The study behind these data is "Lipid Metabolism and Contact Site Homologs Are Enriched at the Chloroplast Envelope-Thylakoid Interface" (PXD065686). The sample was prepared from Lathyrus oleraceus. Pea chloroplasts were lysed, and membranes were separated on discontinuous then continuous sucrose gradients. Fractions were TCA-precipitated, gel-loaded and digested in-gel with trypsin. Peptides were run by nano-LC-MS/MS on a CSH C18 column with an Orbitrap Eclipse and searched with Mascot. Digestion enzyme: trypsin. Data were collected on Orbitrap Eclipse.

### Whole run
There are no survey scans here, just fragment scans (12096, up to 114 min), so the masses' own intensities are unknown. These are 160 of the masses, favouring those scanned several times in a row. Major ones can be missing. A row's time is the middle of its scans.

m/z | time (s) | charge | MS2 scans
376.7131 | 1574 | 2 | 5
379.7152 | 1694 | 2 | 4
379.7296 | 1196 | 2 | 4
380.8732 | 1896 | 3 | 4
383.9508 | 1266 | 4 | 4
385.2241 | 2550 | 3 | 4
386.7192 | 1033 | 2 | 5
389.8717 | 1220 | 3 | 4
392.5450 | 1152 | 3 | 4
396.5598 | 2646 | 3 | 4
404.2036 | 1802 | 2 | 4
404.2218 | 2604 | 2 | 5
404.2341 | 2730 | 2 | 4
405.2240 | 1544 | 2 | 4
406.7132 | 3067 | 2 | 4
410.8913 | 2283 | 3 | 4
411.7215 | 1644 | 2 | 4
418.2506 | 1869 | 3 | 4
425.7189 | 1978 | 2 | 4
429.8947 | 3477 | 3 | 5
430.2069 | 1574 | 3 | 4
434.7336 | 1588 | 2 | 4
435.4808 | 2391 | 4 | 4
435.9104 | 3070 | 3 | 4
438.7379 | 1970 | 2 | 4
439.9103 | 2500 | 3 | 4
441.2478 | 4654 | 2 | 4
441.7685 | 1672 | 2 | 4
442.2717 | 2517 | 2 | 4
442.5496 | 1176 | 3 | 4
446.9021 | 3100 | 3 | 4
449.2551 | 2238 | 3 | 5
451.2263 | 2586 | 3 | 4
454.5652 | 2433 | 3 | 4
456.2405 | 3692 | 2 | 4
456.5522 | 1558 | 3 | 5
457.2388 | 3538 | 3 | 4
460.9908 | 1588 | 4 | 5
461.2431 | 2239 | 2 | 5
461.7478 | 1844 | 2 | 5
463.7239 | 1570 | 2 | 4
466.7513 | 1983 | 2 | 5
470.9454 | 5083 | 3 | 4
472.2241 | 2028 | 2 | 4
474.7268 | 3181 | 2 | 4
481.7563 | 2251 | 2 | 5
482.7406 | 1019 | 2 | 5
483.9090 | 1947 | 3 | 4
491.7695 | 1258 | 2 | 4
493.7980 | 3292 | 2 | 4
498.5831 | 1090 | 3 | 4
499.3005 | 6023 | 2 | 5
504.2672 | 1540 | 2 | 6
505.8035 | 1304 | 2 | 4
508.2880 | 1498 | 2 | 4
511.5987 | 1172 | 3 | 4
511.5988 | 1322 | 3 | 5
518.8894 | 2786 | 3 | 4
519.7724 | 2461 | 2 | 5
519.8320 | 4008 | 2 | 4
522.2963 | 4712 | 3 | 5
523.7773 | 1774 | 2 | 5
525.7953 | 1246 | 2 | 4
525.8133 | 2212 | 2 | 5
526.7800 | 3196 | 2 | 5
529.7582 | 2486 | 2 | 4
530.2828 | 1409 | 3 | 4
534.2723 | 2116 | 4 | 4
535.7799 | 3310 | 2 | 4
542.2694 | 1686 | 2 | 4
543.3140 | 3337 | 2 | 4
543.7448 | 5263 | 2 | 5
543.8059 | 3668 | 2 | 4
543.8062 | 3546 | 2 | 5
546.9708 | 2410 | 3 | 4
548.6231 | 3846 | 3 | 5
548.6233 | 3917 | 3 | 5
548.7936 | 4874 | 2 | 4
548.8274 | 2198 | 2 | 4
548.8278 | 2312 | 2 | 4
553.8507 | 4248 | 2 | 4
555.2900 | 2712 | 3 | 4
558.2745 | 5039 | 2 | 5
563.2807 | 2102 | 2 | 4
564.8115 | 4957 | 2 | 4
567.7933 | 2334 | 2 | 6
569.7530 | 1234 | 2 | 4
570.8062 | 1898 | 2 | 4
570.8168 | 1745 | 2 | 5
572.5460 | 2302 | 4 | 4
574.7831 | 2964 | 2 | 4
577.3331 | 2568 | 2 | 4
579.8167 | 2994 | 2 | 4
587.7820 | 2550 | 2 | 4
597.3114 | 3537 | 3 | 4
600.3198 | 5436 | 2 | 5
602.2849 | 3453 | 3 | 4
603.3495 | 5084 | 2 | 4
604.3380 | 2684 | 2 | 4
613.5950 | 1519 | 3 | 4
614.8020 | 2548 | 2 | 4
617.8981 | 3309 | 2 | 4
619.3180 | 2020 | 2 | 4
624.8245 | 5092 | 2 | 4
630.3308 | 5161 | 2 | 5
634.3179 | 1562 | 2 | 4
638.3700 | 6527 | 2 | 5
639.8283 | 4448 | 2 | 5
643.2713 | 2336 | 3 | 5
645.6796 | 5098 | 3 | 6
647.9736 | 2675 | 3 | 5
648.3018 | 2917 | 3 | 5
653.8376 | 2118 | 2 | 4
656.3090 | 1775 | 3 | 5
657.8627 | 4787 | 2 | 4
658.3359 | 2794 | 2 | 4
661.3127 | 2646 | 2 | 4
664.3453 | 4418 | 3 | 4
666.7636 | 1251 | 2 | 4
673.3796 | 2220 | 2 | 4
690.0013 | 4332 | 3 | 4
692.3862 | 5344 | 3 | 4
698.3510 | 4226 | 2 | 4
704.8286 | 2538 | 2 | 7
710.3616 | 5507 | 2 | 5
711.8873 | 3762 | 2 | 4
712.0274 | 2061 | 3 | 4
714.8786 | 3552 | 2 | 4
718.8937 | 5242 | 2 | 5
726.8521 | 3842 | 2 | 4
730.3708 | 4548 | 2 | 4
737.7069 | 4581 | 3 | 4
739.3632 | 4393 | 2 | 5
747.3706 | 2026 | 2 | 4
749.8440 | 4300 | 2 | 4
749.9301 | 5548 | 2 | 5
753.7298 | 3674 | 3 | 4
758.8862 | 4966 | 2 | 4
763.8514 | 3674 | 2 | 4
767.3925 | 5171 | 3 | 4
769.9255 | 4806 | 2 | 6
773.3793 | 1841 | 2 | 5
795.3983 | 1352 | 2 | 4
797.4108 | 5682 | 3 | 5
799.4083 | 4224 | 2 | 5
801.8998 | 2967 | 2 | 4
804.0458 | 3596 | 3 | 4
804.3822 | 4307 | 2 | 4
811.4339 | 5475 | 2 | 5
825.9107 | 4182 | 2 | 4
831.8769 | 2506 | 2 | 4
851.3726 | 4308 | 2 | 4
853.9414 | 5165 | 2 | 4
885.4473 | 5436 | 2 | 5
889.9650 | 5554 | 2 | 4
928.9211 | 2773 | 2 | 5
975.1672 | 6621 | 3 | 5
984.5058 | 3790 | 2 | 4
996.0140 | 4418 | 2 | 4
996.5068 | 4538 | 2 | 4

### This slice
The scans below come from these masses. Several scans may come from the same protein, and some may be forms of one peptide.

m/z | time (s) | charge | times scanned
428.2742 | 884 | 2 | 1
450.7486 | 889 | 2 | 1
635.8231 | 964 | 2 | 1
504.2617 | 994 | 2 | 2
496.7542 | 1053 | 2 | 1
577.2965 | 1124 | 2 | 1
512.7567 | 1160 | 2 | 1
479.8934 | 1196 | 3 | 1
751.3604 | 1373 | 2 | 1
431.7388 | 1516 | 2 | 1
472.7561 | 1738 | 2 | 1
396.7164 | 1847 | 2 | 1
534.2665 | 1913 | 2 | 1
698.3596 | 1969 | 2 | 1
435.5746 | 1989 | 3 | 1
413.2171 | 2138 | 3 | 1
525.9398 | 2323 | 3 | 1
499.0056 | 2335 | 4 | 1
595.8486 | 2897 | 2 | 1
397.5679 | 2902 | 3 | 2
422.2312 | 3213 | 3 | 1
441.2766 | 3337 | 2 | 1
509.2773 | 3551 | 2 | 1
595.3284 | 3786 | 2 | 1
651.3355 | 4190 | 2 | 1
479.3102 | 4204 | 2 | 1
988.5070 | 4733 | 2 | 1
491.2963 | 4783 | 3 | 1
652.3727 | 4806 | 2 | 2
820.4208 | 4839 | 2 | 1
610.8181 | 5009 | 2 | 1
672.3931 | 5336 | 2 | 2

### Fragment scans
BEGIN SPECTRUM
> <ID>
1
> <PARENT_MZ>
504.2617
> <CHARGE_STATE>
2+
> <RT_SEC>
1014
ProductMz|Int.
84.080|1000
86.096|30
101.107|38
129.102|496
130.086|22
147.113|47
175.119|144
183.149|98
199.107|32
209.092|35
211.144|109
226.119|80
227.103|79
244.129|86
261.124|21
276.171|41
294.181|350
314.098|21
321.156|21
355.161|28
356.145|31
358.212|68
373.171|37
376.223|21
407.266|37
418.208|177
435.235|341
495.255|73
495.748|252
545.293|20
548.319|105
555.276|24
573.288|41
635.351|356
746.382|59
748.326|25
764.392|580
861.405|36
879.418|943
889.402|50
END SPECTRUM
Assignment: KDESLPYR
Confidence in the match: confident
Protein: Protein PLASTID TRANSCRIPTIONALLY ACTIVE 7 (KIW84_052356, A0A9D5AF15)
Fragment matches: 84.080 [Imm-K-NH3]; 86.096 [Imm-L/I]; 101.107 [a1]; 175.119 [y1]; 183.149 [int(LP-CO)]; 211.144 [int(LP)]; 226.119 [b2-H2O]; 227.103 [b2-NH3]; 244.129 [b2]; 261.124 [int(PY)]; 321.156 [y2-NH3]; 355.161 [b3-H2O]; 356.145 [b3-NH3]; 373.171 [b3]; 418.208 [y3-NH3]; 435.235 [y3]; 495.255 [parent-H2O(2+)]; 495.748 [parent-NH3(2+)]; 545.293 [a5]; 548.319 [y4]; 555.276 [b5-H2O]; 573.288 [b5]; 635.351 [y5]; 746.382 [y6-H2O]; 764.392 [y6]; 861.405 [y7-H2O]; 879.418 [y7]

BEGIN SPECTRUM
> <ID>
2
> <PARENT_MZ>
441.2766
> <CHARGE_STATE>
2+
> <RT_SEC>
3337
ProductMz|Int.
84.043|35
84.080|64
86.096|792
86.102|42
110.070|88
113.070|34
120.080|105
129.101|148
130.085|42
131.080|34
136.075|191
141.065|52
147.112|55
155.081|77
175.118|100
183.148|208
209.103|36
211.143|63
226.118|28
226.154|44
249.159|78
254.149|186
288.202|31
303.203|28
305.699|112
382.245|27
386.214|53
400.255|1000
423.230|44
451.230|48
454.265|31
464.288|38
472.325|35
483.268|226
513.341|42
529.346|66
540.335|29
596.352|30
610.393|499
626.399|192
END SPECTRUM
Assignment: GTIPIPGVK
Confidence in the match: confident
Protein: Pyridoxine 4-dehydrogenase (KIW84_052299, A0A9D4WPL1)
Fragment matches: 84.080 [Imm-K-NH3]; 86.096 [Imm-L/I]; 129.101 [y1-H2O]; 130.085 [y1-NH3]; 131.080 [a2]; 141.065 [b2-H2O]; 147.112 [y1]; 155.081 [int(PG)]; 183.148 [int(IP-CO)]; 211.143 [int(IP)]; 254.149 [b3-H2O]; 303.203 [y3]; 305.699 [y6(2+)]; 382.245 [y4-H2O]; 400.255 [y4]; 464.288 [b5-H2O]; 513.341 [y5]; 610.393 [y6]

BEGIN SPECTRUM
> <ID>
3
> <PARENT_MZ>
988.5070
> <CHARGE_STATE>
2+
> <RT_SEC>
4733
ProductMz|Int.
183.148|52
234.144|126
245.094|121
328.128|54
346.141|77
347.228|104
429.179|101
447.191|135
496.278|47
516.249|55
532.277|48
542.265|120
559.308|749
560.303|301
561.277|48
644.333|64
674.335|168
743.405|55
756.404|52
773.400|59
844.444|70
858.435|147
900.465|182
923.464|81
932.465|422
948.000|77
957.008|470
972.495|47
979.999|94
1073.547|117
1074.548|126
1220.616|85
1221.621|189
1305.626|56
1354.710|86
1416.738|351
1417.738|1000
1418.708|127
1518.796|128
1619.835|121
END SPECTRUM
Assignment: IPM(ox)TTPVFTQAVDPDLSK
Confidence in the match: confident
Protein: SOUL heme-binding family protein (KIW84_010657, A0A9D5BA31)
Fragment matches: 183.148 [a2]; 234.144 [y2]; 346.141 [int(PM(ox)T)]; 347.228 [y3]; 447.191 [int(PM(ox)TT)]; 496.278 [b5-CH4SO]; 542.265 [b5-H2O]; 559.308 [y5]; 674.335 [y6]; 756.404 [b7]; 773.400 [y7]; 844.444 [y8]; 972.495 [y9]; 979.999 [parent-NH3(2+)]; 1073.547 [y10]; 1074.548 [y10 M+1]; 1220.616 [y11]; 1416.738 [y13]

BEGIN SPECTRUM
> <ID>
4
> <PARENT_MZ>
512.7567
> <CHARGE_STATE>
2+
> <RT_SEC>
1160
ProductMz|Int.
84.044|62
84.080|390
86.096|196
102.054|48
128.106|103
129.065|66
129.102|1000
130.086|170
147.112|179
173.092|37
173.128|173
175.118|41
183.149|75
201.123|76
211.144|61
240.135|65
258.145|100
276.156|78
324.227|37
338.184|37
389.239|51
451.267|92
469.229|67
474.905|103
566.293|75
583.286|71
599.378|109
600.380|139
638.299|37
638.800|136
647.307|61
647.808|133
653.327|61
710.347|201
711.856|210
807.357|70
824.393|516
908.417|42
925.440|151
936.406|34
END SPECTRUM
Assignment: VTNGSDLYR
Confidence in the match: confident
Protein: Protease Do-like 1 (KIW84_011471, A0A9D5GUQ2)
Fragment matches: 86.096 [Imm-L/I]; 173.128 [a2]; 175.118 [y1]; 201.123 [b2]; 338.184 [y2]; 451.267 [y3]; 566.293 [y4]; 653.327 [y5]; 710.347 [y6]; 807.357 [y7-NH3]; 824.393 [y7]; 908.417 [y8-NH3]; 925.440 [y8]

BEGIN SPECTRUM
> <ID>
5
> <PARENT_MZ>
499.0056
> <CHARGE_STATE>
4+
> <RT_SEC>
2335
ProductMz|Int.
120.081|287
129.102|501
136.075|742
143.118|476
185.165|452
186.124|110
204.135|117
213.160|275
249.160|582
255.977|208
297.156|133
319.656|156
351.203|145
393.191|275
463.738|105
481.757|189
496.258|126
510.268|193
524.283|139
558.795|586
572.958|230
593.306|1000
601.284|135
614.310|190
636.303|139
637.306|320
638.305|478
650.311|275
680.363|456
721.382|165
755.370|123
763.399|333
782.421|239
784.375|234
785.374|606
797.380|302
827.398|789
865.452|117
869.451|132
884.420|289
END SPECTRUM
Assignment: YIDDLKEPGPSGKPYSAR
Confidence in the match: probable
Protein: Fructose-1,6-bisphosphatase, chloroplastic (FBP, P46275)
Fragment matches: 136.075 [Imm-Y]; 249.160 [a2]; 297.156 [y5(2+)]; 481.757 [y9(2+)]; 496.258 [y4]; 510.268 [y10(2+)]; 524.283 [int(PGPSGK)]; 558.795 [y11(2+)]; 572.958 [y16(3+)]; 593.306 [y5]; 614.310 [y12-H2O(2+)]; 865.452 [y8]

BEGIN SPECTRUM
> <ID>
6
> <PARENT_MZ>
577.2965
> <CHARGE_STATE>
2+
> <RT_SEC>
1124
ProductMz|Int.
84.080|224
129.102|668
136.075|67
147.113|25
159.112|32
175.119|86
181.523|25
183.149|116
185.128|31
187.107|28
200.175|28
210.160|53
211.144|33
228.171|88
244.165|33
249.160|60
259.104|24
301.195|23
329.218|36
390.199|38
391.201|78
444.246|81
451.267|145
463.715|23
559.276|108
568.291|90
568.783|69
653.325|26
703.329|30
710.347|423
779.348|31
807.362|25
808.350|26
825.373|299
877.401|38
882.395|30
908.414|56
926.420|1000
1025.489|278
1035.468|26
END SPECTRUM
Compared with scan 4, the neutral mass is about 129.08 Da heavier. Shared peaks include scan 4's y1, y3, y5 and y6.
Assignment: KVTN(deam)GSDLYR
Confidence in the match: confident
Protein: Protease Do-like 1 (KIW84_011471, A0A9D5GUQ2)
Fragment matches: 84.080 [Imm-K-NH3]; 136.075 [Imm-Y]; 175.119 [y1]; 200.175 [a2]; 210.160 [b2-H2O]; 211.144 [b2-NH3]; 228.171 [b2]; 329.218 [b3]; 444.246 [b4]; 451.267 [y3]; 463.715 [y8(2+)]; 568.291 [parent-H2O(2+)]; 568.783 [parent-NH3(2+)]; 653.325 [y5]; 703.329 [b7]; 710.347 [y6]; 807.362 [y7-H2O]; 808.350 [y7-NH3]; 825.373 [y7]; 908.414 [y8-H2O]; 926.420 [y8]; 1025.489 [y9]

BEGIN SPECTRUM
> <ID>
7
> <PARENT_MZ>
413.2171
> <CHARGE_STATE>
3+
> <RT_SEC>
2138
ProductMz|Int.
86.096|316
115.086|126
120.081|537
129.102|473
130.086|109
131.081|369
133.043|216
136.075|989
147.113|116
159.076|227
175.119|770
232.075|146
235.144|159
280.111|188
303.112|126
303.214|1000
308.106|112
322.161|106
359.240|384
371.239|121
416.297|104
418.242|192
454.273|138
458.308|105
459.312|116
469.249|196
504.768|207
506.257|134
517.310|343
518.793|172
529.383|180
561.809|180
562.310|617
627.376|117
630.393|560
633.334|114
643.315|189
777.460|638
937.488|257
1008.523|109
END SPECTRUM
Assignment: ASAAC(cam)FLVDKR
Confidence in the match: confident
Protein: Uncharacterized protein (KIW84_063855, A0A9D4WAY4)
Fragment matches: 86.096 [Imm-L/I]; 120.081 [Imm-F]; 131.081 [a2]; 133.043 [Imm-C(cam)]; 159.076 [b2]; 175.119 [y1]; 232.075 [int(AC(cam))]; 280.111 [int(C(cam)F-CO)]; 303.112 [int(AAC(cam))]; 303.214 [y2]; 308.106 [int(C(cam)F)]; 418.242 [y3]; 469.249 [y7(2+)]; 504.768 [y8(2+)]; 517.310 [y4]; 630.393 [y5]; 777.460 [y6]; 937.488 [y7]; 1008.523 [y8]

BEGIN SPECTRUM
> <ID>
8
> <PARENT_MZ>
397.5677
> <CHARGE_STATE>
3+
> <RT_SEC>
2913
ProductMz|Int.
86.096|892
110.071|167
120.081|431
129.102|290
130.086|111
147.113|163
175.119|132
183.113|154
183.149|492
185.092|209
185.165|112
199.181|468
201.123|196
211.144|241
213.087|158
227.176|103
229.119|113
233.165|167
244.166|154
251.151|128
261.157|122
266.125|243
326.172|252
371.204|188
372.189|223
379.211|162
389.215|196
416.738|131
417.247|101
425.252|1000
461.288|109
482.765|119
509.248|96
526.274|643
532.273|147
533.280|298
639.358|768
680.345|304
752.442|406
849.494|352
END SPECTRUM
Assignment: ILDPLLHQNK
Confidence in the match: confident
Protein: Protein RETICULATA-RELATED 4 (KIW84_074924, A0A9D5A168)
Fragment matches: 86.096 [Imm-L/I]; 110.071 [Imm-H]; 129.102 [y1-H2O]; 130.086 [y1-NH3]; 147.113 [y1]; 183.149 [int(PL-CO)]; 185.092 [int(DP-CO)]; 199.181 [a2]; 201.123 [int(LD-CO)]; 211.144 [int(PL)]; 213.087 [int(DP)]; 227.176 [b2]; 229.119 [int(LD)]; 251.151 [int(LH)]; 261.157 [y2]; 266.125 [int(HQ)]; 326.172 [int(LDP)]; 371.204 [y3-H2O]; 372.189 [y3-NH3]; 379.211 [int(LHQ)]; 389.215 [y3]; 416.738 [y7-NH3(2+)]; 425.252 [y7(2+)]; 461.288 [int(PLLH)]; 482.765 [y8(2+)]; 509.248 [y4-NH3]; 526.274 [y4]; 639.358 [y5]; 752.442 [y6]; 849.494 [y7]

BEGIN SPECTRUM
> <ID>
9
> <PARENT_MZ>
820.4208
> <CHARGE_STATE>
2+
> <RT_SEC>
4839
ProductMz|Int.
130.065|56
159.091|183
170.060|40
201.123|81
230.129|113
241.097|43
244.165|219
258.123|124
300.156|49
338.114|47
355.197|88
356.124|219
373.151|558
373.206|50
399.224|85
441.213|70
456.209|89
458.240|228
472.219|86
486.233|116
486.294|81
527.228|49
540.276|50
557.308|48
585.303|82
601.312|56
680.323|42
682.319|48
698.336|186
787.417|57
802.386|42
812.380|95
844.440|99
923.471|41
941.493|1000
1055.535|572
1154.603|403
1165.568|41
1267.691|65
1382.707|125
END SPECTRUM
Assignment: WADIVNPGSVDIEPK
Confidence in the match: confident
Protein: Chlorophyll a-b binding protein, chloroplastic (KIW84_013739, A0A9D5BL80)
Fragment matches: 159.091 [Imm-W]; 230.129 [a2]; 244.165 [y2]; 258.123 [b2]; 300.156 [int(ADI)]; 355.197 [y3-H2O]; 373.151 [b3]; 373.206 [y3]; 399.224 [int(ADIV)]; 456.209 [int(PGSVD)]; 458.240 [a4]; 486.233 [b4]; 486.294 [y4]; 557.308 [a5]; 585.303 [b5]; 601.312 [y5]; 682.319 [b6-NH3]; 787.417 [y7]; 844.440 [y8]; 941.493 [y9]; 1055.535 [y10]; 1154.603 [y11]; 1267.691 [y12]; 1382.707 [y13]

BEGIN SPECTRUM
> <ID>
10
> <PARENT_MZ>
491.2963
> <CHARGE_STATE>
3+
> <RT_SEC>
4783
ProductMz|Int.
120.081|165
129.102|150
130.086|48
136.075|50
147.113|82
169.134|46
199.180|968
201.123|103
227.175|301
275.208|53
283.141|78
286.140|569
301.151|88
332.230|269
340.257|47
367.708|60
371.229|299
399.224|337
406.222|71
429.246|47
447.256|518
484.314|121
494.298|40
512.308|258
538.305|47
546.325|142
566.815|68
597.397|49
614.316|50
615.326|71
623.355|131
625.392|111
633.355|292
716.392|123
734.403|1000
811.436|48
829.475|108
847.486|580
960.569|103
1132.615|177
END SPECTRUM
Assignment: LILGDIITSVN(deam)GKK
Confidence in the match: confident
Protein: Protease Do-like 1 (KIW84_011471, A0A9D5GUQ2)
Fragment matches: 129.102 [y1-H2O]; 130.086 [y1-NH3]; 147.113 [y1]; 199.180 [a2]; 227.175 [b2]; 275.208 [y2]; 286.140 [int(LGD)]; 301.151 [int(N(deam)GK)]; 332.230 [y3]; 340.257 [b3]; 367.708 [y7(2+)]; 399.224 [int(ILGD)]; 429.246 [y4-H2O]; 447.256 [y4]; 484.314 [a5]; 494.298 [b5-H2O]; 512.308 [b5]; 538.305 [y10(2+)]; 546.325 [y5]; 566.815 [y11(2+)]; 597.397 [a6]; 623.355 [y12(2+)]; 625.392 [b6]; 633.355 [y6]; 716.392 [y7-H2O]; 734.403 [y7]; 829.475 [y8-H2O]; 847.486 [y8]; 960.569 [y9]; 1132.615 [y11]

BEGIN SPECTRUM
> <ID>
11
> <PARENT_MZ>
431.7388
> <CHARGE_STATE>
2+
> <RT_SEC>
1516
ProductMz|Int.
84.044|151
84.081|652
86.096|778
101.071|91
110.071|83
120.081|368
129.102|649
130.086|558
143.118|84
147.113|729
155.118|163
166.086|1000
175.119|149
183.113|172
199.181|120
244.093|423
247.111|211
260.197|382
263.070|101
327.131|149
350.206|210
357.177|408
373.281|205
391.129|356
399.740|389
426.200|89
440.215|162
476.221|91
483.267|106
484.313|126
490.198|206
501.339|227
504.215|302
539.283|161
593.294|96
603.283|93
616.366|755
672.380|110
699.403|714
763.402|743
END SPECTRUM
Assignment: VM(ox)DQLLK
Confidence in the match: confident
Protein: Uncharacterized protein (KIW84_063868, A0A9D4WB09)
Fragment matches: 84.044 [Imm-Q-NH3]; 84.081 [Imm-K-NH3]; 86.096 [Imm-L/I]; 101.071 [Imm-Q]; 129.102 [y1-H2O]; 130.086 [y1-NH3]; 147.113 [y1]; 183.113 [b2-CH4SO]; 247.111 [b2]; 260.197 [y2]; 357.177 [int(DQL)]; 373.281 [y3]; 391.129 [int(M(ox)DQ)]; 399.740 [parent-CH4SO(2+)]; 426.200 [b4-CH4SO]; 484.313 [y4-NH3]; 490.198 [b4]; 501.339 [y4]; 504.215 [int(M(ox)DQL)]; 539.283 [b5-CH4SO]; 603.283 [b5]; 616.366 [y5]; 699.403 [y6-CH4SO]; 763.402 [y6]

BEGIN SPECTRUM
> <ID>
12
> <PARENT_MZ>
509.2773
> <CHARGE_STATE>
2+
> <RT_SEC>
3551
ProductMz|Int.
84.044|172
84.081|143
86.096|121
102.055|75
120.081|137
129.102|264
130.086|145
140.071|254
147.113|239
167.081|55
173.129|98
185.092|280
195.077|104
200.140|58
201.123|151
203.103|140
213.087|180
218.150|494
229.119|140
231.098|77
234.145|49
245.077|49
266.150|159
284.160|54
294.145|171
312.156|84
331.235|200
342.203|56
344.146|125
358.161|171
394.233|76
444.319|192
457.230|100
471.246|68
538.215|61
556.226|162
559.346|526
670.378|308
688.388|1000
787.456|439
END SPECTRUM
Assignment: ETVEDLIAK
Confidence in the match: confident
Protein: Uncharacterized protein (KIW84_062084, A0A9D5A360)
Fragment matches: 84.044 [Imm-E-H2O]; 84.081 [Imm-K-NH3]; 86.096 [Imm-L/I]; 102.055 [a1]; 129.102 [y1-H2O]; 130.086 [y1-NH3]; 147.113 [y1]; 200.140 [y2-H2O]; 201.123 [y2-NH3]; 203.103 [a2]; 213.087 [b2-H2O]; 218.150 [y2]; 229.119 [int(VE)]; 231.098 [b2]; 245.077 [int(ED)]; 312.156 [b3-H2O]; 331.235 [y3]; 342.203 [int(DLI)]; 344.146 [int(VED)]; 358.161 [int(EDL)]; 394.233 [y7(2+)]; 444.319 [y4]; 457.230 [int(VEDL)]; 471.246 [int(EDLI)]; 556.226 [b5-H2O]; 559.346 [y5]; 670.378 [y6-H2O]; 688.388 [y6]; 787.456 [y7]

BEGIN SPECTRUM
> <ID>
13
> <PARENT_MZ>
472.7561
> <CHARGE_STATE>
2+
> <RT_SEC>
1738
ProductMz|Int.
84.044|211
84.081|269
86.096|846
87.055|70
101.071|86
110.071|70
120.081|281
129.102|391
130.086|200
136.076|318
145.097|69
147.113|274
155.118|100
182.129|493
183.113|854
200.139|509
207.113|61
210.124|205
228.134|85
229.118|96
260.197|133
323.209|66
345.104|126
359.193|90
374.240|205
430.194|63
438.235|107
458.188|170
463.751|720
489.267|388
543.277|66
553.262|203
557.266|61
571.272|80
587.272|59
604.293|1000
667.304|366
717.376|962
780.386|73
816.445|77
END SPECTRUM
Assignment: QVLDDNLK
Confidence in the match: confident
Protein: ALBINO3-like protein 1 (KIW84_052808, A0A9D4WQV0)
Fragment matches: 84.044 [Imm-Q-NH3]; 84.081 [Imm-K-NH3]; 86.096 [Imm-L/I]; 87.055 [Imm-N]; 101.071 [a1]; 129.102 [y1-H2O]; 130.086 [y1-NH3]; 147.113 [y1]; 200.139 [a2]; 210.124 [b2-H2O]; 228.134 [b2]; 229.118 [int(LD)]; 260.197 [y2]; 323.209 [b3-H2O]; 345.104 [int(DDN)]; 359.193 [y6(2+)]; 374.240 [y3]; 438.235 [b4-H2O]; 458.188 [int(LDDN)]; 463.751 [parent-H2O(2+)]; 489.267 [y4]; 543.277 [a5]; 553.262 [b5-H2O]; 571.272 [b5]; 587.272 [y5-NH3]; 604.293 [y5]; 667.304 [b6-H2O]; 717.376 [y6]; 780.386 [b7-H2O]; 816.445 [y7]

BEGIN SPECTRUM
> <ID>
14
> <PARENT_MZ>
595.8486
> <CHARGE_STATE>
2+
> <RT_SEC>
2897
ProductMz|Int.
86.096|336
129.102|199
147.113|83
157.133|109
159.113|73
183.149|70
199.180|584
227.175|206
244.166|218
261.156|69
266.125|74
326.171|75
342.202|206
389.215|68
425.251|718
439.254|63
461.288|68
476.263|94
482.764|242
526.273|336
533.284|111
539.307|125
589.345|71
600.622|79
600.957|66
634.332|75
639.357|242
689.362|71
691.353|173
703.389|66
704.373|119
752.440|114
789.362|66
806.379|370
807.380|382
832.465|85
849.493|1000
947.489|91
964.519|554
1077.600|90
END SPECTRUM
Same neutral mass as scan 8, in a different charge state and at about the same time. Recurring here: that scan's y2, y3, y4, y5, y6, y7, y7(2+) and y8(2+).
Assignment: ILDPLLHQNK
Confidence in the match: confident
Protein: Protein RETICULATA-RELATED 4 (KIW84_074924, A0A9D5A168)
Fragment matches: 86.096 [Imm-L/I]; 129.102 [y1-H2O]; 147.113 [y1]; 199.180 [a2]; 227.175 [b2]; 261.156 [y2]; 266.125 [int(HQ)]; 326.171 [int(LDP)]; 342.202 [b3]; 389.215 [y3]; 425.251 [y7(2+)]; 439.254 [b4]; 461.288 [int(PLLH)]; 482.764 [y8(2+)]; 526.273 [y4]; 539.307 [y9(2+)]; 589.345 [int(PLLHQ)]; 639.357 [y5]; 703.389 [int(PLLHQN)]; 752.440 [y6]; 832.465 [y7-NH3]; 849.493 [y7]; 947.489 [y8-NH3]; 964.519 [y8]; 1077.600 [y9]

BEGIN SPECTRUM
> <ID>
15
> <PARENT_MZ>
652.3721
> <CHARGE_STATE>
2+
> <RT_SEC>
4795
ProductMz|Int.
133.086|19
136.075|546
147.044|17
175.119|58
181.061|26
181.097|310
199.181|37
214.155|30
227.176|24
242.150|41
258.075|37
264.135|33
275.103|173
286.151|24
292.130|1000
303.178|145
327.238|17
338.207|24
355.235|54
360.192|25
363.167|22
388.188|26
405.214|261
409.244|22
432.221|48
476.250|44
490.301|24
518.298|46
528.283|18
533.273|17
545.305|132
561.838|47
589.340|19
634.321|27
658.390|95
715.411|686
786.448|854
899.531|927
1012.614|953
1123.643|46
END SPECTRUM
Assignment: YQILAGIIEQR
Confidence in the match: confident
Protein: Protein RETICULATA-RELATED 4 (KIW84_074924, A0A9D5A168)
Fragment matches: 136.075 [Imm-Y]; 175.119 [y1]; 199.181 [int(IL-CO)]; 214.155 [int(QI-CO)]; 227.176 [int(IL)]; 242.150 [int(QI)]; 264.135 [a2]; 275.103 [b2-NH3]; 286.151 [y2-NH3]; 292.130 [b2]; 303.178 [y2]; 355.235 [int(QIL)]; 388.188 [b3-NH3]; 405.214 [b3]; 432.221 [y3]; 490.301 [a4]; 518.298 [b4]; 528.283 [y4-NH3]; 545.305 [y4]; 561.838 [y10-H2O(2+)]; 589.340 [b5]; 658.390 [y5]; 715.411 [y6]; 786.448 [y7]; 899.531 [y8]; 1012.614 [y9]; 1123.643 [y10-NH3]

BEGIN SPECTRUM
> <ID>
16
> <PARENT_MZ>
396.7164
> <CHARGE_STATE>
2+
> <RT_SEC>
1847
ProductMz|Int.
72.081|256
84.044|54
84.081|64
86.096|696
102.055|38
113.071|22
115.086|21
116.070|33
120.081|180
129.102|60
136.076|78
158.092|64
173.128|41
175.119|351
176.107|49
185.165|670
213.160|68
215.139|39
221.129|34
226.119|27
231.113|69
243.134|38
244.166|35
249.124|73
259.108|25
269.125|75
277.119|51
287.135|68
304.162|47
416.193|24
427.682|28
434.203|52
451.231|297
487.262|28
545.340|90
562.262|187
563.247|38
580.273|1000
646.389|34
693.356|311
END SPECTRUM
Assignment: unassigned

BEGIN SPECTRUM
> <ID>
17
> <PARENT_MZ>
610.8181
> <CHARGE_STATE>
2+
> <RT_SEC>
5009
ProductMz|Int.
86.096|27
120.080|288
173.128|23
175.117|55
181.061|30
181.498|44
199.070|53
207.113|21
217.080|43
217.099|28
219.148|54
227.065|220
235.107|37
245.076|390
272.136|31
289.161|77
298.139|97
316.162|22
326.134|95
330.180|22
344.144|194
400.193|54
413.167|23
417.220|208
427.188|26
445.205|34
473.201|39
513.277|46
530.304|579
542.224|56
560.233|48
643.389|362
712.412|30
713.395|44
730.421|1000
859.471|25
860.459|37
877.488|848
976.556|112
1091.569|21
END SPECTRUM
Assignment: EDVFSILQNR
Confidence in the match: confident
Protein: Zinc metalloprotease egy1 (KIW84_032921, A0A9D5B2Z6)
Fragment matches: 86.096 [Imm-L/I]; 120.080 [Imm-F]; 175.117 [y1]; 207.113 [int(FS-CO)]; 217.080 [a2]; 227.065 [b2-H2O]; 235.107 [int(FS)]; 245.076 [b2]; 272.136 [y2-NH3]; 289.161 [y2]; 326.134 [b3-H2O]; 344.144 [b3]; 400.193 [y3-NH3]; 417.220 [y3]; 473.201 [b4-H2O]; 513.277 [y4-NH3]; 530.304 [y4]; 560.233 [b5-H2O]; 643.389 [y5]; 712.412 [y6-H2O]; 713.395 [y6-NH3]; 730.421 [y6]; 859.471 [y7-H2O]; 860.459 [y7-NH3]; 877.488 [y7]; 976.556 [y8]; 1091.569 [y9]

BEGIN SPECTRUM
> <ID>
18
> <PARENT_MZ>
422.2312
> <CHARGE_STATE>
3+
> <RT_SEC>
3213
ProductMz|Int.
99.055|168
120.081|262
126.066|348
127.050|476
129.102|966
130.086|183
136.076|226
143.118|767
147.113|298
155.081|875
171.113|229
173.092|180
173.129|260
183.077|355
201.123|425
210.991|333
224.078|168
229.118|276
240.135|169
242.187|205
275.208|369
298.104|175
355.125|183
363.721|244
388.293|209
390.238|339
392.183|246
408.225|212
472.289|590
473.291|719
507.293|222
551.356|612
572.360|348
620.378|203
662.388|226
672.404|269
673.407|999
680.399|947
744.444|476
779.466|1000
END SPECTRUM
Assignment: EADGIVEYLKK
Confidence in the match: confident
Protein: Protein disulfide-isomerase (KIW84_052612, A0A9D4WP68)
Fragment matches: 129.102 [y1-H2O]; 130.086 [y1-NH3]; 136.076 [Imm-Y]; 147.113 [y1]; 173.092 [a2]; 183.077 [b2-H2O]; 275.208 [y2]; 298.104 [b3-H2O]; 355.125 [b4-H2O]; 388.293 [y3]; 390.238 [y6(2+)]; 392.183 [int(VEY)]; 551.356 [y4]; 662.388 [y5-H2O]; 680.399 [y5]; 779.466 [y6]

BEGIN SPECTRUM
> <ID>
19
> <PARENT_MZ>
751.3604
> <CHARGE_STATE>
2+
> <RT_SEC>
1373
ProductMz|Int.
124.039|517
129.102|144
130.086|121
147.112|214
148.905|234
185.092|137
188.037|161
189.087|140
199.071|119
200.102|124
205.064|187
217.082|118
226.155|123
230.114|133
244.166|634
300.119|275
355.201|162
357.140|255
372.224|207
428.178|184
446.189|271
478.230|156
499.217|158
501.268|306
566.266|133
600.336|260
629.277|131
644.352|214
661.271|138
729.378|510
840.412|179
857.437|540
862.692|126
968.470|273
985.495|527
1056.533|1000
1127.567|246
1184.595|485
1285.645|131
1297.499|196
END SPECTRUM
Assignment: DTTGAAQQEVEQPK
Confidence in the match: confident
Protein: Protein disulfide-isomerase (KIW84_052612, A0A9D4WP68)
Fragment matches: 129.102 [y1-H2O]; 130.086 [y1-NH3]; 147.112 [y1]; 189.087 [a2]; 199.071 [b2-H2O]; 200.102 [int(AQ)]; 217.082 [b2]; 226.155 [y2-H2O]; 230.114 [int(TGA)]; 244.166 [y2]; 300.119 [b3-H2O]; 355.201 [y3-NH3]; 357.140 [b4-H2O]; 372.224 [y3]; 428.178 [b5-H2O]; 446.189 [b5]; 499.217 [b6-H2O]; 501.268 [y4]; 600.336 [y5]; 729.378 [y6]; 840.412 [y7-NH3]; 857.437 [y7]; 968.470 [y8-NH3]; 985.495 [y8]; 1056.533 [y9]; 1127.567 [y10]; 1184.595 [y11]; 1285.645 [y12]

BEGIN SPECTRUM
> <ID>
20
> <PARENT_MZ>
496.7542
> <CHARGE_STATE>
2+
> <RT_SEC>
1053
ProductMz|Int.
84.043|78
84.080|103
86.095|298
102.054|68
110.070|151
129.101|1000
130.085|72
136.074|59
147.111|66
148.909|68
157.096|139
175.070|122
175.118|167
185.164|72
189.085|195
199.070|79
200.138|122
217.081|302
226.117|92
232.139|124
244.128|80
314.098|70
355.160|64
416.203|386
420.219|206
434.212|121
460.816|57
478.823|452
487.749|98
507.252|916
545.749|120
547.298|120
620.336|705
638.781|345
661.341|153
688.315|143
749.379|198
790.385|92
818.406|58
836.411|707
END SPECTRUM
Assignment: GVSELSSASR
Confidence in the match: confident
Protein: 15-cis-phytoene synthase (KIW84_055405, A0A9D4WVP3)
Fragment matches: 84.043 [Imm-E-H2O]; 86.095 [Imm-L/I]; 102.054 [Imm-E]; 129.101 [a2]; 157.096 [b2]; 175.070 [int(SS)]; 175.118 [y1]; 189.085 [int(SE-CO)]; 199.070 [int(SE-H2O)]; 217.081 [int(SE)]; 226.117 [b3-H2O]; 244.128 [b3]; 355.160 [b4-H2O]; 420.219 [y4]; 487.749 [parent-H2O(2+)]; 507.252 [y5]; 620.336 [y6]; 749.379 [y7]; 818.406 [y8-H2O]; 836.411 [y8]

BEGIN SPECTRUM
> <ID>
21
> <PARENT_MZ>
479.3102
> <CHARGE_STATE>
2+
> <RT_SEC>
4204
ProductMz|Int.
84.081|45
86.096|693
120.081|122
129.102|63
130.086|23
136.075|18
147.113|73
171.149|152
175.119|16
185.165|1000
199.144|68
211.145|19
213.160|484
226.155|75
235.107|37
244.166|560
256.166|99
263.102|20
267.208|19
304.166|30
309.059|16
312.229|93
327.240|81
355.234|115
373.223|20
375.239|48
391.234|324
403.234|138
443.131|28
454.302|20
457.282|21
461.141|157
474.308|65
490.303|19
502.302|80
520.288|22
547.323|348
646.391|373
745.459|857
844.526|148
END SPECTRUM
Assignment: IVVVGVFPK
Confidence in the match: confident
Protein: Protein disulfide-isomerase (KIW84_052612, A0A9D4WP68)
Fragment matches: 84.081 [Imm-K-NH3]; 86.096 [Imm-L/I]; 120.081 [Imm-F]; 129.102 [y1-H2O]; 130.086 [y1-NH3]; 147.113 [y1]; 171.149 [int(VV-CO)]; 185.165 [a2]; 199.144 [int(VV)]; 213.160 [b2]; 226.155 [y2-H2O]; 244.166 [y2]; 256.166 [int(VVG)]; 304.166 [int(GVF)]; 312.229 [b3]; 355.234 [int(VVVG)]; 373.223 [y3-H2O]; 391.234 [y3]; 403.234 [int(VGVF)]; 490.303 [y4]; 547.323 [y5]; 646.391 [y6]; 745.459 [y7]; 844.526 [y8]

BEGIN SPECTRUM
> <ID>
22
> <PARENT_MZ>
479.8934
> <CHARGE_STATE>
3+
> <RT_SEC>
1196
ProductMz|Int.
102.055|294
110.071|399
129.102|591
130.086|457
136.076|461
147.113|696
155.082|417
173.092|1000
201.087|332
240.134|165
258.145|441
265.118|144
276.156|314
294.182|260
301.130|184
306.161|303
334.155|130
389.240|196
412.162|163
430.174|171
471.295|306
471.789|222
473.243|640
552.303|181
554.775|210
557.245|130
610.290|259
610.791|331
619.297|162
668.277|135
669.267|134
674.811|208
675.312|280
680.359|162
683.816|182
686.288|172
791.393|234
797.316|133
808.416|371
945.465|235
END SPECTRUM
Assignment: AEEYHQQYLEK
Confidence in the match: confident
Protein: peptide-methionine (S)-S-oxide reductase (KIW84_020300, A0A9D4Y6R3)
Fragment matches: 102.055 [Imm-E]; 110.071 [Imm-H]; 129.102 [y1-H2O]; 130.086 [y1-NH3]; 136.076 [Imm-Y]; 147.113 [y1]; 173.092 [a2]; 201.087 [b2]; 258.145 [y2-H2O]; 276.156 [y2]; 301.130 [int(YH)]; 389.240 [y3]; 412.162 [int(EYH-H2O)]; 430.174 [int(EYH)]; 473.243 [y7(2+)]; 552.303 [y4]; 554.775 [y8(2+)]; 557.245 [int(YHQQ)]; 610.290 [y9-H2O(2+)]; 610.791 [y9-H2O(2+) M+1]; 619.297 [y9(2+)]; 674.811 [y10-H2O(2+)]; 675.312 [y10-H2O(2+) M+1]; 680.359 [y5]; 683.816 [y10(2+)]; 791.393 [y6-NH3]; 808.416 [y6]

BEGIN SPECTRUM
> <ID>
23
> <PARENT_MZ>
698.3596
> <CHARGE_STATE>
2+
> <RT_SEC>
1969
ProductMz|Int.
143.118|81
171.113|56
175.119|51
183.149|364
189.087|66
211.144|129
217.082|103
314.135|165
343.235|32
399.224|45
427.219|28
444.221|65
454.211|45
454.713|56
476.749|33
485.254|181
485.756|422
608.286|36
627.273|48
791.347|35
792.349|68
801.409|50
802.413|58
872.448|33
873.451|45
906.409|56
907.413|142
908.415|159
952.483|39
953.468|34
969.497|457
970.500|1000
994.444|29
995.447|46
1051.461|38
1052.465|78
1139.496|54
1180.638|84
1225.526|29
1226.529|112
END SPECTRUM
Assignment: SEPIPATNNEPVK
Confidence in the match: confident
Protein: Protein disulfide-isomerase (KIW84_052612, A0A9D4WP68)
Fragment matches: 189.087 [a2]; 217.082 [b2]; 314.135 [b3]; 343.235 [y3]; 399.224 [a4]; 427.219 [b4]; 485.254 [y9(2+)]; 627.273 [int(PATNNE)]; 801.409 [y7]; 872.448 [y8]; 907.413 [b9-NH3]; 908.415 [b9-NH3 M+1]; 952.483 [y9-NH3]; 969.497 [y9]

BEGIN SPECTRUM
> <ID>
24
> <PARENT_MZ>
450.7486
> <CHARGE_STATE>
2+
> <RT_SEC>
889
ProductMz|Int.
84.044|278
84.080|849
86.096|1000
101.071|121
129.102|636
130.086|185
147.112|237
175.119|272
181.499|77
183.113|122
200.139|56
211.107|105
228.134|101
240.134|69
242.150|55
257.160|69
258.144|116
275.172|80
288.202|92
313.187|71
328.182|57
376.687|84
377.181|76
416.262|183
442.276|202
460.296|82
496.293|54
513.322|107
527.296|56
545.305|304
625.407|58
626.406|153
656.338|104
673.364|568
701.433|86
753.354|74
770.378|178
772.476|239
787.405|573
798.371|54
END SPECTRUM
Assignment: INQEQIR
Confidence in the match: confident
Protein: Uncharacterized protein (KIW84_063868, A0A9D4WB09)
Fragment matches: 84.044 [Imm-E-H2O]; 86.096 [Imm-L/I]; 101.071 [Imm-Q]; 175.119 [y1]; 200.139 [a2]; 211.107 [b2-NH3]; 228.134 [b2]; 242.150 [int(QI)]; 288.202 [y2]; 328.182 [y5-H2O(2+)]; 416.262 [y3]; 527.296 [y4-H2O]; 545.305 [y4]; 656.338 [y5-NH3]; 673.364 [y5]; 770.378 [y6-NH3]; 787.405 [y6]

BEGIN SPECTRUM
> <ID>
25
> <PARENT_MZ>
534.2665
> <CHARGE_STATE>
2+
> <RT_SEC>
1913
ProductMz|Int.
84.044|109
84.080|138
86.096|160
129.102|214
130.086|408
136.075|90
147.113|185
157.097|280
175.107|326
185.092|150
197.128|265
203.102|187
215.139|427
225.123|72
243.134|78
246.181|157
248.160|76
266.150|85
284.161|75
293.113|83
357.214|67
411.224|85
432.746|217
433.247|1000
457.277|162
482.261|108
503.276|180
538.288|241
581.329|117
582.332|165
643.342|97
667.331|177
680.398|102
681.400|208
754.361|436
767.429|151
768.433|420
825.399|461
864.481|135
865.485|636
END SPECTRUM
Assignment: ELASEYEVK
Confidence in the match: confident
Protein: Protein disulfide-isomerase (KIW84_052612, A0A9D4WP68)
Fragment matches: 84.044 [Imm-E-H2O]; 84.080 [Imm-K-NH3]; 86.096 [Imm-L/I]; 129.102 [y1-H2O]; 130.086 [y1-NH3]; 136.075 [Imm-Y]; 147.113 [y1]; 215.139 [a2]; 225.123 [b2-H2O]; 243.134 [b2]; 246.181 [y2]; 357.214 [y3-H2O]; 538.288 [y4]; 667.331 [y5]; 754.361 [y6]; 825.399 [y7]
Likely also present: TTPSVVAYTK (2+, m/z 533.79): 203.102 [b2]; 248.160 [y2]; 411.224 [y3]; 482.261 [y4]; 581.329 [y5]; 680.398 [y6]; 767.429 [y7]; 864.481 [y8]

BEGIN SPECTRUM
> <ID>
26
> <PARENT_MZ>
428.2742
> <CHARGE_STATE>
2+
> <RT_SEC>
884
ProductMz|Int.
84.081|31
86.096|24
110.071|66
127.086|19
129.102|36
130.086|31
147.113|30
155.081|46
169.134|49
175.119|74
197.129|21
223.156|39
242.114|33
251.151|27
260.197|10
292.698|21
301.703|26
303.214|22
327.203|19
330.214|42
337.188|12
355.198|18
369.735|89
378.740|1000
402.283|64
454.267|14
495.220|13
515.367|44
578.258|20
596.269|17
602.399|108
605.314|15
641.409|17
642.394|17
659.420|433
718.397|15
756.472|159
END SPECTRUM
Assignment: VPGSIVKR
Confidence in the match: confident
Protein: Protein RETICULATA-RELATED 4 (KIW84_074924, A0A9D5A168)
Fragment matches: 84.081 [Imm-K-NH3]; 86.096 [Imm-L/I]; 127.086 [int(PG-CO)]; 155.081 [int(PG)]; 169.134 [a2]; 175.119 [y1]; 197.129 [b2]; 242.114 [int(PGS)]; 292.698 [y5-H2O(2+)]; 301.703 [y5(2+)]; 303.214 [y2]; 330.214 [y6(2+)]; 355.198 [int(PGSI)]; 369.735 [y7-H2O(2+)]; 378.740 [y7(2+)]; 402.283 [y3]; 454.267 [b5]; 515.367 [y4]; 602.399 [y5]; 641.409 [y6-H2O]; 642.394 [y6-NH3]; 659.420 [y6]; 756.472 [y7]
Likely also present: HIDETLK (2+, m/z 428.23): 147.113 [y1]; 251.151 [b2]; 260.197 [y2]; 495.220 [b4]; 596.269 [b5]; 605.314 [y5]; 718.397 [y6]

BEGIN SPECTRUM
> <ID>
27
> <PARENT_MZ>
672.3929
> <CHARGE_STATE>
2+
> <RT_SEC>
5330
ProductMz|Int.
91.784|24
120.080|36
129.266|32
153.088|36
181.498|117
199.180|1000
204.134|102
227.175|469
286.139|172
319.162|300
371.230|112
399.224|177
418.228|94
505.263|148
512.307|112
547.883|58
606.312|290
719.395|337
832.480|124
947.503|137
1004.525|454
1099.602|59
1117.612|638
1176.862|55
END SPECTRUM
Relative to scan 10, the neutral mass is about 128.10 Da lighter. Recurring here: scan 10's b2 and b5. Shifted by that mass: scan 10's y3 to 204.134 (y2 here), y4 to 319.162 (y3 here), y5 to 418.228 (y4 here), y6 to 505.263 (y5 here), y7 to 606.312 (y6 here).
Assignment: LILGDIITSVN(deam)GK
Confidence in the match: confident
Protein: Protease Do-like 1 (KIW84_011471, A0A9D5GUQ2)
Fragment matches: 199.180 [a2]; 204.134 [y2]; 227.175 [b2]; 286.139 [int(LGD)]; 319.162 [y3]; 399.224 [int(ILGD)]; 418.228 [y4]; 505.263 [y5]; 512.307 [b5]; 606.312 [y6]; 719.395 [y7]; 832.480 [y8]; 947.503 [y9]; 1004.525 [y10]; 1099.602 [y11-H2O]; 1117.612 [y11]

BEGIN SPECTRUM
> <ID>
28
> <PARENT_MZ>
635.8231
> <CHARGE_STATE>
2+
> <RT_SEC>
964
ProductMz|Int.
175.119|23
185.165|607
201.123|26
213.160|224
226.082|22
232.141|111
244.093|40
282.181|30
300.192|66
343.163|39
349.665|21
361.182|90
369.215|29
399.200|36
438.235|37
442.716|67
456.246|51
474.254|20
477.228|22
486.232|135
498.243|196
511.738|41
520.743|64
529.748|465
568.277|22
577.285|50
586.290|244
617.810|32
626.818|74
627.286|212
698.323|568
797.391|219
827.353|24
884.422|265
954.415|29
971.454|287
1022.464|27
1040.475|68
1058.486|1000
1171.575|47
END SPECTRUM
Assignment: VLSSSVAEHEGR
Confidence in the match: confident
Protein: PsbP domain-containing protein 4 (KIW84_052493, A0A9D4WMT5)
Fragment matches: 175.119 [y1]; 185.165 [a2]; 201.123 [int(LS)]; 213.160 [b2]; 232.141 [y2]; 282.181 [b3-H2O]; 300.192 [b3]; 349.665 [y6(2+)]; 361.182 [y3]; 369.215 [b4-H2O]; 399.200 [y7(2+)]; 442.716 [y8(2+)]; 456.246 [b5-H2O]; 474.254 [b5]; 477.228 [y9-H2O(2+)]; 486.232 [y9(2+)]; 498.243 [y4]; 520.743 [y10-H2O(2+)]; 529.748 [y10(2+)]; 577.285 [y11-H2O(2+)]; 586.290 [y11(2+)]; 626.818 [parent-H2O(2+)]; 627.286 [y5]; 698.323 [y6]; 797.391 [y7]; 884.422 [y8]; 971.454 [y9]; 1040.475 [y10-H2O]; 1058.486 [y10]; 1171.575 [y11]

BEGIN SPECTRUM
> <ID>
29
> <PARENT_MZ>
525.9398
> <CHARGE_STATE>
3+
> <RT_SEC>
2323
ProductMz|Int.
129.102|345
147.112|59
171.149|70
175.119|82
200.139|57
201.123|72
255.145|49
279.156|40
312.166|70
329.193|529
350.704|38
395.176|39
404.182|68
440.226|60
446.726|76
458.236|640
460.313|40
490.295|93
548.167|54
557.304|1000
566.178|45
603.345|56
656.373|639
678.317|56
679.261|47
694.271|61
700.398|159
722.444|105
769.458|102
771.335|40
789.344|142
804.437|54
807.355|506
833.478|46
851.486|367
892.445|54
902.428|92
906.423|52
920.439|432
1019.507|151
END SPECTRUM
Assignment: LKM(diox)EGSEIVVEGPR
Confidence in the match: probable
Protein: PGR5-like protein 1A (KIW84_042086, A0A9D4XBN5)
Fragment matches: 175.119 [y1]; 255.145 [y2-NH3]; 279.156 [y5(2+)]; 312.166 [y3-NH3]; 329.193 [y3]; 395.176 [b7-H2O(2+)]; 404.182 [b7(2+)]; 440.226 [y4-H2O]; 458.236 [y4]; 557.304 [y5]; 656.373 [y6]; 678.317 [b6]; 769.458 [y7]; 789.344 [b7-H2O]; 807.355 [b7]; 892.445 [a8]; 902.428 [b8-H2O]; 920.439 [b8]; 1019.507 [b9]

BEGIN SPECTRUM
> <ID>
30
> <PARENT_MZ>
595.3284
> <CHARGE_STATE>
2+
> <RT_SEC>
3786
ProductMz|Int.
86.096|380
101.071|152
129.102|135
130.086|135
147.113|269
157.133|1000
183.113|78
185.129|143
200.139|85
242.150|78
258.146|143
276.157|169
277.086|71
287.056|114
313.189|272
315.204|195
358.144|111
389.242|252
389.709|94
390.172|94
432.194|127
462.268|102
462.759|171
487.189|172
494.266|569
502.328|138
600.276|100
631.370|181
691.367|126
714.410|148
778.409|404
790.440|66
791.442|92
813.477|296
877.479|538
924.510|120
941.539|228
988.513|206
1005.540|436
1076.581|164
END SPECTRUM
Assignment: AIQVM(ox)EILEK
Confidence in the match: confident
Protein: Uncharacterized protein (KIW84_063868, A0A9D4WB09)
Fragment matches: 86.096 [Imm-L/I]; 101.071 [Imm-Q]; 129.102 [y1-H2O]; 130.086 [y1-NH3]; 147.113 [y1]; 157.133 [a2]; 185.129 [b2]; 242.150 [int(IQ)]; 258.146 [y2-H2O]; 276.157 [y2]; 277.086 [int(M(ox)E)]; 313.189 [b3]; 389.242 [y3]; 389.709 [y6(2+)]; 390.172 [int(M(ox)EI)]; 494.266 [y8-H2O(2+)]; 502.328 [y4]; 631.370 [y5]; 714.410 [y6-CH4SO]; 778.409 [y6]; 813.477 [y7-CH4SO]; 877.479 [y7]; 941.539 [y8-CH4SO]; 988.513 [y8-NH3]; 1005.540 [y8]

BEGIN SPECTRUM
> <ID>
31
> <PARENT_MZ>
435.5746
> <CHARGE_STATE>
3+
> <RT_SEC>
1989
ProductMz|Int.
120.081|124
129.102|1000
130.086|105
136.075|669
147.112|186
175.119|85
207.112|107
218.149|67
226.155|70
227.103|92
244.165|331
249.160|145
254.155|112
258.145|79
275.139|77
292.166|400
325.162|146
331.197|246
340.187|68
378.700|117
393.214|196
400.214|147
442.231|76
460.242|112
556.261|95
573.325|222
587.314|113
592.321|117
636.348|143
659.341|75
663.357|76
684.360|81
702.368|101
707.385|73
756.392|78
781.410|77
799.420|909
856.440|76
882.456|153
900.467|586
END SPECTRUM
Assignment: IYKTPELESPK
Confidence in the match: confident
Protein: SOUL heme-binding family protein (KIW84_010657, A0A9D5BA31)
Fragment matches: 129.102 [y1-H2O]; 130.086 [y1-NH3]; 136.075 [Imm-Y]; 147.112 [y1]; 226.155 [y2-H2O]; 227.103 [int(PE)]; 244.165 [y2]; 249.160 [a2]; 292.166 [int(YK)]; 331.197 [y3]; 340.187 [int(PEL)]; 393.214 [int(YKT)]; 400.214 [y7(2+)]; 442.231 [y4-H2O]; 460.242 [y4]; 556.261 [int(PELES)]; 573.325 [y5]; 587.314 [y10-H2O(2+)]; 684.360 [y6-H2O]; 702.368 [y6]; 781.410 [y7-H2O]; 799.420 [y7]; 882.456 [y8-H2O]; 900.467 [y8]

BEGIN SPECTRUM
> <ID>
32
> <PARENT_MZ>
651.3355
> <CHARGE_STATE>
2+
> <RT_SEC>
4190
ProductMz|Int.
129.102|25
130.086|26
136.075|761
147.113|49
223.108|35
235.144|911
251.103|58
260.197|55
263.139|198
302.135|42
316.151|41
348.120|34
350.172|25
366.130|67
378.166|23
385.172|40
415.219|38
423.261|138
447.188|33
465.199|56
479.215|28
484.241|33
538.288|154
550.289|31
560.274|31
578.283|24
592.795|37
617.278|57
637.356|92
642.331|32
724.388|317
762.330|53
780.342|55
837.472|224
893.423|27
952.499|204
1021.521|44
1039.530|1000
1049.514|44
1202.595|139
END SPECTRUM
Assignment: VYSDLSVDYLK
Confidence in the match: confident
Protein: PGR5-like protein 1A (KIW84_042086, A0A9D4XBN5)
Fragment matches: 129.102 [y1-H2O]; 130.086 [y1-NH3]; 136.075 [Imm-Y]; 147.113 [y1]; 223.108 [int(YS-CO)]; 235.144 [a2]; 251.103 [int(YS)]; 260.197 [y2]; 263.139 [b2]; 302.135 [int(SVD)]; 316.151 [int(SDL)]; 348.120 [int(YSD-H2O)]; 350.172 [b3]; 366.130 [int(YSD)]; 378.166 [int(VDY)]; 415.219 [int(DLSV)]; 423.261 [y3]; 447.188 [b4-H2O]; 465.199 [b4]; 479.215 [int(YSDL)]; 538.288 [y4]; 550.289 [a5]; 560.274 [b5-H2O]; 578.283 [b5]; 592.795 [y10-H2O(2+)]; 637.356 [y5]; 642.331 [parent-H2O(2+)]; 724.388 [y6]; 837.472 [y7]; 952.499 [y8]; 1021.521 [y9-H2O]; 1039.530 [y9]; 1202.595 [y10]

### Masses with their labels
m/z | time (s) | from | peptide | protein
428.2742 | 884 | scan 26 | VPGSIVKR | Protein RETICULATA-RELATED 4 (A0A9D5A168)
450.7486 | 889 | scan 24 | INQEQIR | Uncharacterized protein (A0A9D4WB09)
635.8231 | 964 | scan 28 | VLSSSVAEHEGR | PsbP domain-containing protein 4 (A0A9D4WMT5)
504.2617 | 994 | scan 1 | KDESLPYR | Protein PLASTID TRANSCRIPTIONALLY ACTIVE 7 (A0A9D5AF15)
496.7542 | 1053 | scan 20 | GVSELSSASR | 15-cis-phytoene synthase (A0A9D4WVP3)
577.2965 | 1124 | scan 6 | KVTN(deam)GSDLYR | Protease Do-like 1 (A0A9D5GUQ2)
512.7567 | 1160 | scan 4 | VTNGSDLYR | Protease Do-like 1 (A0A9D5GUQ2)
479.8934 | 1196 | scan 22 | AEEYHQQYLEK | peptide-methionine (S)-S-oxide reductase (A0A9D4Y6R3)
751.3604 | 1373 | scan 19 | DTTGAAQQEVEQPK | Protein disulfide-isomerase (A0A9D4WP68)
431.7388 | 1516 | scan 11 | VM(ox)DQLLK | Uncharacterized protein (A0A9D4WB09)
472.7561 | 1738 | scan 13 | QVLDDNLK | ALBINO3-like protein 1 (A0A9D4WQV0)
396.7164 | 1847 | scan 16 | unlabelled | -
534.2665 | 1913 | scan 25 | ELASEYEVK | Protein disulfide-isomerase (A0A9D4WP68)
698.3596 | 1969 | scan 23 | SEPIPATNNEPVK | Protein disulfide-isomerase (A0A9D4WP68)
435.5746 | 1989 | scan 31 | IYKTPELESPK | SOUL heme-binding family protein (A0A9D5BA31)
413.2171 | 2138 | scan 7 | ASAAC(cam)FLVDKR | Uncharacterized protein (A0A9D4WAY4)
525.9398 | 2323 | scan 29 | LKM(diox)EGSEIVVEGPR | PGR5-like protein 1A (A0A9D4XBN5)
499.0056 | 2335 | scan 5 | YIDDLKEPGPSGKPYSAR | FBP
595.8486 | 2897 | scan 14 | ILDPLLHQNK | Protein RETICULATA-RELATED 4 (A0A9D5A168)
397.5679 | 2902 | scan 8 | ILDPLLHQNK | Protein RETICULATA-RELATED 4 (A0A9D5A168)
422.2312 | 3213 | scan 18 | EADGIVEYLKK | Protein disulfide-isomerase (A0A9D4WP68)
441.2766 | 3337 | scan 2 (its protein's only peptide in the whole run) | GTIPIPGVK | Pyridoxine 4-dehydrogenase (A0A9D4WPL1) (rests on one peptide)
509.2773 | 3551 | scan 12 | ETVEDLIAK | Uncharacterized protein (A0A9D5A360)
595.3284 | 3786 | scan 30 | AIQVM(ox)EILEK | Uncharacterized protein (A0A9D4WB09)
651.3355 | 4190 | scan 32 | VYSDLSVDYLK | PGR5-like protein 1A (A0A9D4XBN5)
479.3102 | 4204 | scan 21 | IVVVGVFPK | Protein disulfide-isomerase (A0A9D4WP68)
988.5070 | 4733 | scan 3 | IPM(ox)TTPVFTQAVDPDLSK | SOUL heme-binding family protein (A0A9D5BA31)
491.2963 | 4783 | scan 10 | LILGDIITSVN(deam)GKK | Protease Do-like 1 (A0A9D5GUQ2)
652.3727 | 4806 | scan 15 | YQILAGIIEQR | Protein RETICULATA-RELATED 4 (A0A9D5A168)
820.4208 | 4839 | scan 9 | WADIVNPGSVDIEPK | Chlorophyll a-b binding protein, chloroplastic (A0A9D5BL80)
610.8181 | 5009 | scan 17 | EDVFSILQNR | Zinc metalloprotease egy1 (A0A9D5B2Z6)
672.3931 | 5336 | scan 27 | LILGDIITSVN(deam)GK | Protease Do-like 1 (A0A9D5GUQ2)

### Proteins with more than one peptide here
- Scans 3 and 31: 2 peptides of SOUL heme-binding family protein (KIW84_010657, A0A9D5BA31). These scans cover residues 212-222 and 273-290 of its 390 residues.
- Scans 4, 6, 10 and 27: 4 peptides of Protease Do-like 1 (KIW84_011471, A0A9D5GUQ2). These scans cover residues 379-401 of its 436 residues.
- Scans 8, 14, 15 and 26: 3 peptides of Protein RETICULATA-RELATED 4 (KIW84_074924, A0A9D5A168). These scans cover residues 125-132 and 324-344 of its 380 residues.
- Scans 11, 24 and 30: 3 peptides of Uncharacterized protein (KIW84_063868, A0A9D4WB09). These scans cover residues 69-75, 145-154 and 217-223 of its 603 residues.
- Scans 18, 19, 21, 23 and 25: 5 peptides of Protein disulfide-isomerase (KIW84_052612, A0A9D4WP68). These scans cover residues 98-106, 129-139, 163-171, 366-378 and 483-496 of its 510 residues.
- Scans 29 and 32: 2 peptides of PGR5-like protein 1A (KIW84_042086, A0A9D4XBN5). These scans cover residues 202-215 and 223-233 of its 356 residues.